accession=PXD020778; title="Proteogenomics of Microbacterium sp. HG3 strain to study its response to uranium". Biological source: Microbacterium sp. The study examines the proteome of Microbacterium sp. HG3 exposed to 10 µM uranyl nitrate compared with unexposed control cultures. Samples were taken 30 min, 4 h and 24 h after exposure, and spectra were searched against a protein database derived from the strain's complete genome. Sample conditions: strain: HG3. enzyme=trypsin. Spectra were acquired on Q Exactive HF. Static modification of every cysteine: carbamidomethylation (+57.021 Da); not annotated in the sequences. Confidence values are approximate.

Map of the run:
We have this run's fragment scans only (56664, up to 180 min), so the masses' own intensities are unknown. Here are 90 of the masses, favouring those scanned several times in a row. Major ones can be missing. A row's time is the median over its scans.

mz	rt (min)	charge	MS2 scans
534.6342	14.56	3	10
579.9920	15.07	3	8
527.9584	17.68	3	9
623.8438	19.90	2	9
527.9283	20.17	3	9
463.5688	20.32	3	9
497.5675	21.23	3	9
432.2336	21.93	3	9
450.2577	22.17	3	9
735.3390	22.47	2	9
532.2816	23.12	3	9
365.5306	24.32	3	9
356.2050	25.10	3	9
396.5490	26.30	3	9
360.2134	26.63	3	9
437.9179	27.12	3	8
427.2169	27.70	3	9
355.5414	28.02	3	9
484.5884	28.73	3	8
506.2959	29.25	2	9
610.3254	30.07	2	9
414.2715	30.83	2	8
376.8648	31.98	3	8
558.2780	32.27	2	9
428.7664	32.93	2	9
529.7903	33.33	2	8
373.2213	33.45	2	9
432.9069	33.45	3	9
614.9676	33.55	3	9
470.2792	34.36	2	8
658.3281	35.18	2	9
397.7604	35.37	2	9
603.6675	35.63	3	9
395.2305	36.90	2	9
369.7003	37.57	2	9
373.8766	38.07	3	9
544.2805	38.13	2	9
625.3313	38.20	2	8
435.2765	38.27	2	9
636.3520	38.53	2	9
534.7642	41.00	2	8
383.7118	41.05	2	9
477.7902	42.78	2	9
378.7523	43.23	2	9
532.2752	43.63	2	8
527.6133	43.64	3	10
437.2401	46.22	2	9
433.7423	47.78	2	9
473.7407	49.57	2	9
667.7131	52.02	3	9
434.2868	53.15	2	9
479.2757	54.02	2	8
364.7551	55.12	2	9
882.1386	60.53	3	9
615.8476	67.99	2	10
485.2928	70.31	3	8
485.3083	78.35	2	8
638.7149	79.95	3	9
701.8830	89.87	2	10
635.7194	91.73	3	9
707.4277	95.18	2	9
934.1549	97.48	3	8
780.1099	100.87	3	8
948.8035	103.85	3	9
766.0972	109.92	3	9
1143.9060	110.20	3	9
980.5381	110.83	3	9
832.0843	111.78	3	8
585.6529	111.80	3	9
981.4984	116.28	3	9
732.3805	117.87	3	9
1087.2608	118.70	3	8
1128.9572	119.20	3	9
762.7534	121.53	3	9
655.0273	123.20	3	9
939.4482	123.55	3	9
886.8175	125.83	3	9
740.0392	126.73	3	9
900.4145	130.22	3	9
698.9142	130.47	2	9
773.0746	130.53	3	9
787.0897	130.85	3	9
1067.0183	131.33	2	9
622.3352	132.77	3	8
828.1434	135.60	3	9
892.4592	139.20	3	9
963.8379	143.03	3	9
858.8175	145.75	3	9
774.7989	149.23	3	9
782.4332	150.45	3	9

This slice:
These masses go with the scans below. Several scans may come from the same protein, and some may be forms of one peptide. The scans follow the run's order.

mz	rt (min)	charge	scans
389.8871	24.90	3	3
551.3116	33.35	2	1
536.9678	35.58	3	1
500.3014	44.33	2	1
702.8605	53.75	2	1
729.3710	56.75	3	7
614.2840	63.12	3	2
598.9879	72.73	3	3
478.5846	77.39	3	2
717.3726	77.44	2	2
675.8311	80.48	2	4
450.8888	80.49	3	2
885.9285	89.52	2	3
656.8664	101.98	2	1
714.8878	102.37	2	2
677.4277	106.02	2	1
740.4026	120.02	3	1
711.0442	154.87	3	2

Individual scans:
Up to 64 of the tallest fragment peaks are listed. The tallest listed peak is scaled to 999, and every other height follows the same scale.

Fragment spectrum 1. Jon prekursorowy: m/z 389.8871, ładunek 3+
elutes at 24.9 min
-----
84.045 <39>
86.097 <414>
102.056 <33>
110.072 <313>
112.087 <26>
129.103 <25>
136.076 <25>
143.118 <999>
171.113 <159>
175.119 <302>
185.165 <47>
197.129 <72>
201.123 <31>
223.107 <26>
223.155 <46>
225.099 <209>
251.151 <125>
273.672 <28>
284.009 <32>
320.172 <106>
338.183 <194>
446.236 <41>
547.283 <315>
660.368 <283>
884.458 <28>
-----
Fragment matches: imm. L/I at 86.10, imm. H at 110.07, imm. R-17 at 112.09, a2 at 143.12, b2 at 171.11, y1 at 175.12, int. IS at 201.12, int. HL-28 at 223.16, int. SH at 225.10, int. HL at 251.15, int. ISH-18 at 320.17, int. ISH at 338.18, y4 at 446.24, y5 at 547.28, y6 at 660.37, y8 at 884.46
Peptide call: AVISHLTGVDR (very strong, 99%)

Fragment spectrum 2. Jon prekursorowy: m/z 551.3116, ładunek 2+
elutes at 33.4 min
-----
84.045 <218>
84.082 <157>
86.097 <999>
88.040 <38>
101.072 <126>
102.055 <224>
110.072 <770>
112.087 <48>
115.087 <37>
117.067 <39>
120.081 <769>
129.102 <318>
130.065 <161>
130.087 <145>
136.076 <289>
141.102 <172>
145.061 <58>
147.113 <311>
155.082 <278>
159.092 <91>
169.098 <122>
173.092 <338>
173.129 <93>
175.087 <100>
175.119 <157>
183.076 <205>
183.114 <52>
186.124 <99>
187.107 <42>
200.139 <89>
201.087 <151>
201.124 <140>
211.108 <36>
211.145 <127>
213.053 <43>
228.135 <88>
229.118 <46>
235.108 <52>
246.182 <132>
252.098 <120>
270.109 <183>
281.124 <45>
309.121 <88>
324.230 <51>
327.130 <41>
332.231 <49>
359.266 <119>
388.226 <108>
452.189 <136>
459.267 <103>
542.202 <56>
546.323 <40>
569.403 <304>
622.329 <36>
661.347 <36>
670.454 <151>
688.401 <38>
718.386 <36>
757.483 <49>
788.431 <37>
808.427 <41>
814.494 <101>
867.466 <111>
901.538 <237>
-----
Fragment matches: imm. E-18 at 84.05, imm. K-17 at 84.08, imm. L/I at 86.10, a1 at 102.06, y1-18 at 129.10, y1-17 at 130.09, y1 at 147.11, a2 at 173.09, b2-18 at 183.08, b2 at 201.09, y2 at 246.18, b3-18 at 270.11, int. PLL at 324.23, b4-18 at 327.13, y3 at 359.27, y5 at 569.40, y6 at 670.45, y7 at 757.48, y9 at 901.54
Peptide call: EASGSTPLLVK (very strong, 99%)

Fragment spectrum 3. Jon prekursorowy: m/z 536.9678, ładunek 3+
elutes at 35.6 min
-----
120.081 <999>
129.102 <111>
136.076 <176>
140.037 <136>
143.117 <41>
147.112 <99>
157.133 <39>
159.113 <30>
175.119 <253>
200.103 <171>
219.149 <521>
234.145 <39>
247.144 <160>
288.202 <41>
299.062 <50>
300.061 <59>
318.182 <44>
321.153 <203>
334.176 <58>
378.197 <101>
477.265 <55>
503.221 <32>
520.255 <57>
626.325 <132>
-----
Fragment matches: imm. F at 120.08, y1-18 at 129.10, y1 at 147.11, a2 at 219.15, y2 at 234.15, b2 at 247.14, b3 at 318.18, y4 at 378.20, y5 at 477.27
Peptide call: FVALPRPDHVVGSSK (strong, 90%)
Protein: Ppx/GppA phosphatase N-terminal domain-containing protein (MLI01_28820, A0A4Y4BD71, Microbacterium maritypicum)

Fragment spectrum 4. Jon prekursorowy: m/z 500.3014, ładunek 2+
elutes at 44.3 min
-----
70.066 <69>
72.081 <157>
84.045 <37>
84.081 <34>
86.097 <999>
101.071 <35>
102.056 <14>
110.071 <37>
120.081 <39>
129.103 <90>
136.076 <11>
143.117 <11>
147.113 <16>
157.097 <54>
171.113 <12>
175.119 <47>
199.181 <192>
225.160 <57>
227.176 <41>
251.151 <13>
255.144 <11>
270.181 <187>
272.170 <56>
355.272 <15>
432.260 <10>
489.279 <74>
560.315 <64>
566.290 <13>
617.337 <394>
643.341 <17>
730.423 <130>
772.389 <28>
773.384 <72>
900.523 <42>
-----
Fragment matches: imm. V at 72.08, imm. L/I at 86.10, a2 at 129.10, int. GL-28 at 143.12, b2 at 157.10, int. GL at 171.11, y1 at 175.12, int. LI-28 at 199.18, int. LI at 227.18, b3 at 270.18, y4 at 432.26, y5 at 489.28, y6 at 560.32, y7 at 617.34, y8 at 730.42, y10 at 900.52
Peptide call: VGLIGAGGISR (very strong, 99%)
Protein: Gfo/Idh/MocA family oxidoreductase (F6W70_16005, A0AAD3WZB3, Microbacterium maritypicum)

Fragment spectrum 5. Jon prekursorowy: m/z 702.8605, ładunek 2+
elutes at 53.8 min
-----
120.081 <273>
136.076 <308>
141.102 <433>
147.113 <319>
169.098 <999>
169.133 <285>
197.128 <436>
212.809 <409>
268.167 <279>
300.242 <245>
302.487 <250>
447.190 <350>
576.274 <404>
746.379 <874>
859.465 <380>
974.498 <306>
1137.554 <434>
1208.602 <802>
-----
Fragment matches: imm. Y at 136.08, int. PA-28 at 141.10, int. PA at 169.10, a2 at 169.13, b2 at 197.13, b3 at 268.17, int. PAYD at 447.19, y5 at 576.27, y7 at 746.38, y8 at 859.47, y9 at 974.50, y10 at 1137.55, y11 at 1208.60
Peptide call: VPAYDLGLSDAQR (very strong, 99%)

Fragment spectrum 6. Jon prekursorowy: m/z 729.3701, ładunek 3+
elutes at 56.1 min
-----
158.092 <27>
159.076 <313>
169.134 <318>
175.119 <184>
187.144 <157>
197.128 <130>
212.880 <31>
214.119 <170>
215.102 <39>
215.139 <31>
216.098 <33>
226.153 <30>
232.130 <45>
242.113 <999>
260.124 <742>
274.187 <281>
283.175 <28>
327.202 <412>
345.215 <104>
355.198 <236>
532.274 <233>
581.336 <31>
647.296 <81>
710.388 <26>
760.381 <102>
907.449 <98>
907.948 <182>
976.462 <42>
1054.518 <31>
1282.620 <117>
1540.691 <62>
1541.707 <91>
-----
Fragment matches: y1-17 at 158.09, b2 at 159.08, int. PV-28 at 169.13, y1 at 175.12, int. TI-28 at 187.14, int. PV at 197.13, int. TI at 215.14, int. QS at 216.10, a3 at 232.13, b3-18 at 242.11, b3 at 260.12, y2 at 274.19, b4-18 at 355.20, y4 at 532.27, int. PVIRD at 581.34, y5 at 647.30, y6 at 760.38, y15(2+) at 907.45, y15(2+) M+1 at 907.95, y8 at 976.46
Peptide call: TGTIPVIRDEQSEIDEEVR (very strong, 99%)

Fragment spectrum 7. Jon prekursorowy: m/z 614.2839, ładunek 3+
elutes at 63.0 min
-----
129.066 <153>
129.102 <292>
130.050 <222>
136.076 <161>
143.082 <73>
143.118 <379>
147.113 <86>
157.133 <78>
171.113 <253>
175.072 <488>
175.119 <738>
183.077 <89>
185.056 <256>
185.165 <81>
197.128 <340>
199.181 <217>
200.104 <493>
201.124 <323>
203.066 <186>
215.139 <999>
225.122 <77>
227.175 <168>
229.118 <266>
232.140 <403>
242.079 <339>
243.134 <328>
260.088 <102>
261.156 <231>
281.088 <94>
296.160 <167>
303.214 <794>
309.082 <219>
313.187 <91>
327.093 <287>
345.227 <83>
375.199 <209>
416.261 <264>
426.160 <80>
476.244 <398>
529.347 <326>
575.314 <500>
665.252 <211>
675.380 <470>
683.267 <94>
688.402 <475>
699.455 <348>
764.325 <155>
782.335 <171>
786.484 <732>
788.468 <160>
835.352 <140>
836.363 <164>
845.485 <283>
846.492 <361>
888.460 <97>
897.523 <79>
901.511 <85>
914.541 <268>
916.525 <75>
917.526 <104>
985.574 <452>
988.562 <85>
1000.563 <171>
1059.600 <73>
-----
Fragment matches: none made
Peptide call: none found
Several fragments fit a peptide of similar m/z: EIAQSGLLAIGR, 2+, precursor 614.36. Ions: y1 at 175.12, y2 at 232.14, b2 at 243.13, y3 at 345.23, y4 at 416.26, y5 at 529.35, y7 at 699.46, y8 at 786.48, y9 at 914.54, y10 at 985.57

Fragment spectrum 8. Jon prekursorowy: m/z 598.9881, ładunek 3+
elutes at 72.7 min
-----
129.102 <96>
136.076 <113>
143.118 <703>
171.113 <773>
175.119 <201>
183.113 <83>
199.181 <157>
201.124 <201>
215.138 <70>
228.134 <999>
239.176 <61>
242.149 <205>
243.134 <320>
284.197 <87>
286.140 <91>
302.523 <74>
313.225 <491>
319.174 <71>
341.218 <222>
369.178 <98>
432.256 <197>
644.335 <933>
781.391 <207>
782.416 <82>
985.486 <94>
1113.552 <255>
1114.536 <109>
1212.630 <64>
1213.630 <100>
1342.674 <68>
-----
Fragment matches: a2 at 143.12, b2 at 171.11, y1 at 175.12, int. LS-18 at 183.11, int. LS at 201.12, int. IE-28 at 215.14, b3 at 228.13, int. AGL at 242.15, int. IE at 243.13, int. GLI at 284.20, int. EVG at 286.14, a4 at 313.23, y3 at 319.17, b4 at 341.22, y4 at 432.26, y6 at 644.34, y7 at 781.39, b16(2+) at 782.42, y9 at 985.49, y11 at 1113.55
Peptide call: VAGLIEVGAGFHPDLSGR (very strong, 99%)

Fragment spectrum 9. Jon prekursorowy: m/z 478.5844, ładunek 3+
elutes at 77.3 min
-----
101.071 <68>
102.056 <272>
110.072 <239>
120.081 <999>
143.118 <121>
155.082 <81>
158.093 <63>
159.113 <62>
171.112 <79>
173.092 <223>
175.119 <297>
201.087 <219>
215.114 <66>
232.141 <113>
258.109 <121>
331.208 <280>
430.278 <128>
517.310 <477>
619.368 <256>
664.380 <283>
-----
Fragment matches: imm. Q at 101.07, imm. E at 102.06, imm. F at 120.08, int. GL-28 at 143.12, y1-17 at 158.09, int. GL at 171.11, a2 at 173.09, y1 at 175.12, b2 at 201.09, y2-17 at 215.11, y2 at 232.14, b3 at 258.11, y3 at 331.21, y4 at 430.28, y5 at 517.31, y6 at 664.38
Peptide call: AEGLAQEAFSVVGR (very strong, 99%)

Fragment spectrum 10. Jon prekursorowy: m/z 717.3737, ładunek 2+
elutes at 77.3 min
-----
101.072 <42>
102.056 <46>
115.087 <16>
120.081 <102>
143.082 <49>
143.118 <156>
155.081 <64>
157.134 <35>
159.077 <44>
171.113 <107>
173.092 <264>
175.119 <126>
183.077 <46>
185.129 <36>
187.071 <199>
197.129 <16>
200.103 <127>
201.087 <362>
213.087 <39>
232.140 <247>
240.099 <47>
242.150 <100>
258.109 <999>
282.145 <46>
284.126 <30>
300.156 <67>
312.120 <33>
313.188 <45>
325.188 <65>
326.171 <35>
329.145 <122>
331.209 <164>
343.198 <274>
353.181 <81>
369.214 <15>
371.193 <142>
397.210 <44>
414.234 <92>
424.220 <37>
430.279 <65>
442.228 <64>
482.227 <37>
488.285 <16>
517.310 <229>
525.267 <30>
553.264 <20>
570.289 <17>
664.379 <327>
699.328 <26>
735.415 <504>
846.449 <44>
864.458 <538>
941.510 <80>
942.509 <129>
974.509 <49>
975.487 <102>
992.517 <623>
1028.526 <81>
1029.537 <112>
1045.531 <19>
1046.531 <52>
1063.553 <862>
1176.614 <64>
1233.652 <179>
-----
The same neutral mass as scan 9, at another charge and at about the same time. Shared peaks include that scan's b2, b3, y1, y2, y3, y4, y5 and y6.
Fragment matches: imm. Q at 101.07, imm. E at 102.06, imm. F at 120.08, int. GL-28 at 143.12, int. LA-28 at 157.13, int. EG-28 at 159.08, int. GL at 171.11, a2 at 173.09, y1 at 175.12, b2-18 at 183.08, int. LA at 185.13, int. EG at 187.07, int. AQ at 200.10, b2 at 201.09, y2 at 232.14, b3-18 at 240.10, int. GLA at 242.15, b3 at 258.11, int. EGL-18 at 282.15, int. EGL at 300.16, int. LAQ at 313.19, int. AQE at 329.15, y3 at 331.21, a4 at 343.20, b4-18 at 353.18, b4 at 371.19, a5 at 414.23, b5-18 at 424.22, y4 at 430.28, b5 at 442.23, y5 at 517.31, b6-17 at 553.26, b6 at 570.29, y6 at 664.38, b7 at 699.33, y7 at 735.42, y8-18 at 846.45, y8 at 864.46, y9-18 at 974.51, y9-17 at 975.49, y9 at 992.52, y10-17 at 1046.53, y10 at 1063.55, y12 at 1233.65
Peptide call: AEGLAQEAFSVVGR (very strong, 99%)

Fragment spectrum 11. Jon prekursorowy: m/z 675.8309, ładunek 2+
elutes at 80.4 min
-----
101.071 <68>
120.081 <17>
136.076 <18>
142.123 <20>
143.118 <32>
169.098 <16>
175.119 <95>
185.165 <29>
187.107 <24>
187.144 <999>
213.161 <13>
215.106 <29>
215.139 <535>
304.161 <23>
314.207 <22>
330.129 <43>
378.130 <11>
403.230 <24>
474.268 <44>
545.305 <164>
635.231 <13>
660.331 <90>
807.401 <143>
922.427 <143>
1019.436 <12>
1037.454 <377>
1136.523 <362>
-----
Fragment matches: imm. F at 120.08, y1 at 175.12, int. LV-28 at 185.17, a2 at 187.14, int. LV at 213.16, b2 at 215.14, y2 at 304.16, b3 at 314.21, int. VDD at 330.13, int. DDF at 378.13, y3 at 403.23, y4 at 474.27, y5 at 545.31, y6 at 660.33, y7 at 807.40, y8 at 922.43, y9-18 at 1019.44, y9 at 1037.45, y10 at 1136.52
Peptide call: TLVDDFDAAVER (very strong, 99%)

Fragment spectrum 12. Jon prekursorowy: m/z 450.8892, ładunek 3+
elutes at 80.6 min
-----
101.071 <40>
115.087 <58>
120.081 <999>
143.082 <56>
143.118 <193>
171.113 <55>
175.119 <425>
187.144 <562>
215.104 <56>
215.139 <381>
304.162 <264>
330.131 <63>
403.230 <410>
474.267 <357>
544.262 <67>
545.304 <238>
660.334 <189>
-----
Same neutral mass as scan 11, at another charge and at about the same time. Recurring here: scan 11's b2, y1, y2, y3, y4, y5 and y6.
Fragment matches: int. AA-28 at 115.09, imm. F at 120.08, int. AA at 143.08, int. AV-28 at 143.12, int. AV at 171.11, y1 at 175.12, a2 at 187.14, int. VD at 215.10, b2 at 215.14, y2 at 304.16, int. VDD at 330.13, y3 at 403.23, y4 at 474.27, b5 at 544.26, y5 at 545.30, y6 at 660.33
Peptide call: TLVDDFDAAVER (very strong, 99%)

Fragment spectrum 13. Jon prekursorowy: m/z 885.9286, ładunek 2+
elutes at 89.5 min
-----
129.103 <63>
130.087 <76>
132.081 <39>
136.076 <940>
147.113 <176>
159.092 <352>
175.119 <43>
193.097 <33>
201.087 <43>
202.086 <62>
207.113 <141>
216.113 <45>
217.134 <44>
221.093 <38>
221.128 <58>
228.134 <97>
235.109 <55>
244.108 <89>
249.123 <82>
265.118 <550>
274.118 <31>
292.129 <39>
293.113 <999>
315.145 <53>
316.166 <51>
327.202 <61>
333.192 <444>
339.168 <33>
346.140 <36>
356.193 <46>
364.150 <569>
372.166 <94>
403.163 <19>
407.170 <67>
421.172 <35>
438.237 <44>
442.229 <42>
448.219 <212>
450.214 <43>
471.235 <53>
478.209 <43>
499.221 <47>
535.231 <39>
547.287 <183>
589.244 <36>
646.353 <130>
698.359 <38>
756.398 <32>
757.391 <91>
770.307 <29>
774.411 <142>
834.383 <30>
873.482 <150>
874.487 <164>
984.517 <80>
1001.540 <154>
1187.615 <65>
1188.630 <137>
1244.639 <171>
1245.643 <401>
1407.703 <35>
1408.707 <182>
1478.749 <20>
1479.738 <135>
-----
Fragment matches: y1-18 at 129.10, y1-17 at 130.09, imm. Y at 136.08, y1 at 147.11, imm. W at 159.09, int. YG-28 at 193.10, int. EA at 201.09, int. AY-28 at 207.11, int. GW-28 at 216.11, int. YG at 221.09, int. QV at 228.13, int. AY at 235.11, int. GW at 244.11, a2 at 265.12, int. AYG at 292.13, b2 at 293.11, int. WQ at 315.15, y2-17 at 316.17, int. VQV at 327.20, y2 at 333.19, b3-18 at 346.14, int. QVQ at 356.19, b3 at 364.15, int. GWQ at 372.17, int. YGW at 407.17, int. EAYG at 421.17, int. QVVD at 442.23, y3 at 448.22, int. GWQV at 471.24, int. AYGW at 478.21, int. YGWQ at 535.23, y4 at 547.29, y5 at 646.35, y6-18 at 756.40, y6-17 at 757.39, b6 at 770.31, y6 at 774.41, y7 at 873.48, y7 M+1 at 874.49, y8-17 at 984.52, y8 at 1001.54, y9 at 1187.62, y10 at 1244.64, y11 at 1407.70, y12 at 1478.75
Peptide call: YEAYGWQVQVVDWK (very strong, 99%)

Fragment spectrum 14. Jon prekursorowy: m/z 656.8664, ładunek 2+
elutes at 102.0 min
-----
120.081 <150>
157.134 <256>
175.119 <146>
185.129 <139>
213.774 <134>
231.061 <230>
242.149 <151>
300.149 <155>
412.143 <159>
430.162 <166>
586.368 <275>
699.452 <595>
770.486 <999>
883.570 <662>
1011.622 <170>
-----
Fragment matches: int. AL-28 at 157.13, y1 at 175.12, int. AL at 185.13, b2 at 231.06, int. GAL at 242.15, b5-18 at 412.14, b5 at 430.16, y5 at 586.37, y6 at 699.45, y7 at 770.49, y8 at 883.57, y10 at 1011.62
Peptide call: DDAGALALANILR (very strong, 99%)

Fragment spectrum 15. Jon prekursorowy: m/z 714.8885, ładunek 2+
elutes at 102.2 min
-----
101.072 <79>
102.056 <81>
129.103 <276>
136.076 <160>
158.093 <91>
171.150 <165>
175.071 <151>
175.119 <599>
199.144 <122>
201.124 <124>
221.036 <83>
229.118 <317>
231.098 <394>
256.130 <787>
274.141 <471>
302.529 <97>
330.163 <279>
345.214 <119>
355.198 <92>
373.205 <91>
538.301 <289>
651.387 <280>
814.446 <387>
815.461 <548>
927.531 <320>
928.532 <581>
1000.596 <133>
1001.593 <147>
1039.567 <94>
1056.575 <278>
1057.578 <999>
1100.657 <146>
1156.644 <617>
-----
Fragment matches: imm. E at 102.06, imm. Y at 136.08, y1-17 at 158.09, int. VV-28 at 171.15, b2 at 175.07, y1 at 175.12, int. VV at 199.14, int. IS at 201.12, int. VE at 229.12, b3-18 at 256.13, b3 at 274.14, a4 at 345.21, b4-18 at 355.20, b4 at 373.21, y4 at 538.30, y5 at 651.39, y6 at 814.45, y7 at 927.53, y8 at 1056.58
Peptide call: SSVVELYISYLR (very strong, 99%)
Protein: Response regulator transcription factor (F6W70_14955, A0AAD3X1P4, Microbacterium maritypicum)

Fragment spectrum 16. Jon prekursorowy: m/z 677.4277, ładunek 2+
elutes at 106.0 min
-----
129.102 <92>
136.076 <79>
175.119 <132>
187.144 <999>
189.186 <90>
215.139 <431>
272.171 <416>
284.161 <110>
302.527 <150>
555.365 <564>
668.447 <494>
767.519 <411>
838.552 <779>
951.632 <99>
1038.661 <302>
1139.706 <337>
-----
Fragment matches: y1 at 175.12, a2 at 187.14, b2 at 215.14, y2 at 272.17, y5 at 555.37, y6 at 668.45, y7 at 767.52, y8 at 838.55, y9 at 951.63, y10 at 1038.66, y11 at 1139.71
Peptide call: TLTSLAVLGLLPR (very strong, 99%)
Protein: ABC transporter ATP-binding protein (PWF71_17340, A0AAJ5VB88, Microbacterium maritypicum)

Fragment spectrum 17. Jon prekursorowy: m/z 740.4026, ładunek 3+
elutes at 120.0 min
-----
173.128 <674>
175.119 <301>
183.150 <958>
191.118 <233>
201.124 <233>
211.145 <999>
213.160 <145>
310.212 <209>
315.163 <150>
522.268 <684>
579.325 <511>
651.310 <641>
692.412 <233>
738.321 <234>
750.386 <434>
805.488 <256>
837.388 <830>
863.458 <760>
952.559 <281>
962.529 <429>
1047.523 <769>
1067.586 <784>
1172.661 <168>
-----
Fragment matches: y1 at 175.12, int. PI-28 at 183.15, int. PI at 211.15, int. LV at 213.16, int. LVP at 310.21, y4 at 522.27, y5 at 651.31, b6 at 738.32, y6 at 750.39, b7 at 837.39, y7 at 863.46, y8 at 962.53, b9 at 1047.52, y10 at 1172.66
Peptide call: DWADHLVPIPLVIVESPYR (very strong, 99%)
Protein: APC family permease (PWF71_01970, A0AAJ6APM4, Microbacterium maritypicum)
Apparently also in the isolation window: SLNVDFLLGYLAR, 2+, precursor 740.91. Ions: b2 at 201.12, b3 at 315.16, y5 at 579.33, y6 at 692.41, y7 at 805.49, y8 at 952.56, y9 at 1067.59

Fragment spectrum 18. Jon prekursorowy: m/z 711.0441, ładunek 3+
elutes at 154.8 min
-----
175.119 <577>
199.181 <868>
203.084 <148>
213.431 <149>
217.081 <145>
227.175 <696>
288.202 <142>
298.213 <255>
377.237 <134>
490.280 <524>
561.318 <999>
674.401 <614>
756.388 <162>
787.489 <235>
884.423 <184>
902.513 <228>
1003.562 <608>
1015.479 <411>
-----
Fragment matches: y1 at 175.12, a2 at 199.18, int. AM at 203.08, int. TD at 217.08, b2 at 227.18, y2 at 288.20, b3 at 298.21, y4 at 490.28, y5 at 561.32, y6 at 674.40, b7 at 756.39, y7 at 787.49, y8 at 902.51, y9 at 1003.56, b9 at 1015.48
Peptide call: ILAVDDEQMLTDLLAMALR (very strong, 99%)
Protein: Response regulator transcription factor (F6W70_14955, A0AAD3X1P4, Microbacterium maritypicum)

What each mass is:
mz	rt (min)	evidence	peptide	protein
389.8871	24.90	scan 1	AVISHLTGVDR	-
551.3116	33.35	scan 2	EASGSTPLLVK	-
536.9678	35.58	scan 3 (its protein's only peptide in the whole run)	FVALPRPDHVVGSSK	Ppx/GppA phosphatase N-terminal domain-containing protein (A0A4Y4BD71) (rests on one peptide)
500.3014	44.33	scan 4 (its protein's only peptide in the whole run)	VGLIGAGGISR	Gfo/Idh/MocA family oxidoreductase (A0AAD3WZB3) (rests on one peptide)
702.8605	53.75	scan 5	VPAYDLGLSDAQR	-
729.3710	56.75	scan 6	TGTIPVIRDEQSEIDEEVR	-
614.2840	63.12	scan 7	unlabelled	-
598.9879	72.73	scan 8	VAGLIEVGAGFHPDLSGR	-
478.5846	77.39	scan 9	AEGLAQEAFSVVGR	-
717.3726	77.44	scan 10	AEGLAQEAFSVVGR	-
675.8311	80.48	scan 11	TLVDDFDAAVER	-
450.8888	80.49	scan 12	TLVDDFDAAVER	-
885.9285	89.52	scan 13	YEAYGWQVQVVDWK	-
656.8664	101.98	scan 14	DDAGALALANILR	-
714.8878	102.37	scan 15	SSVVELYISYLR	Response regulator transcription factor (A0AAD3X1P4)
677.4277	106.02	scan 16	TLTSLAVLGLLPR	ABC transporter ATP-binding protein (A0AAJ5VB88)
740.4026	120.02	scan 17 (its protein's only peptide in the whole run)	DWADHLVPIPLVIVESPYR	APC family permease (A0AAJ6APM4) (rests on one peptide)
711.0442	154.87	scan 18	ILAVDDEQMLTDLLAMALR	Response regulator transcription factor (A0AAD3X1P4)

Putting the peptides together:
- Scans 15 and 18: 2 peptides of Response regulator transcription factor (F6W70_14955, A0AAD3X1P4, Microbacterium maritypicum). These scans cover residues 18-36 and 206-217 of its 242 residues.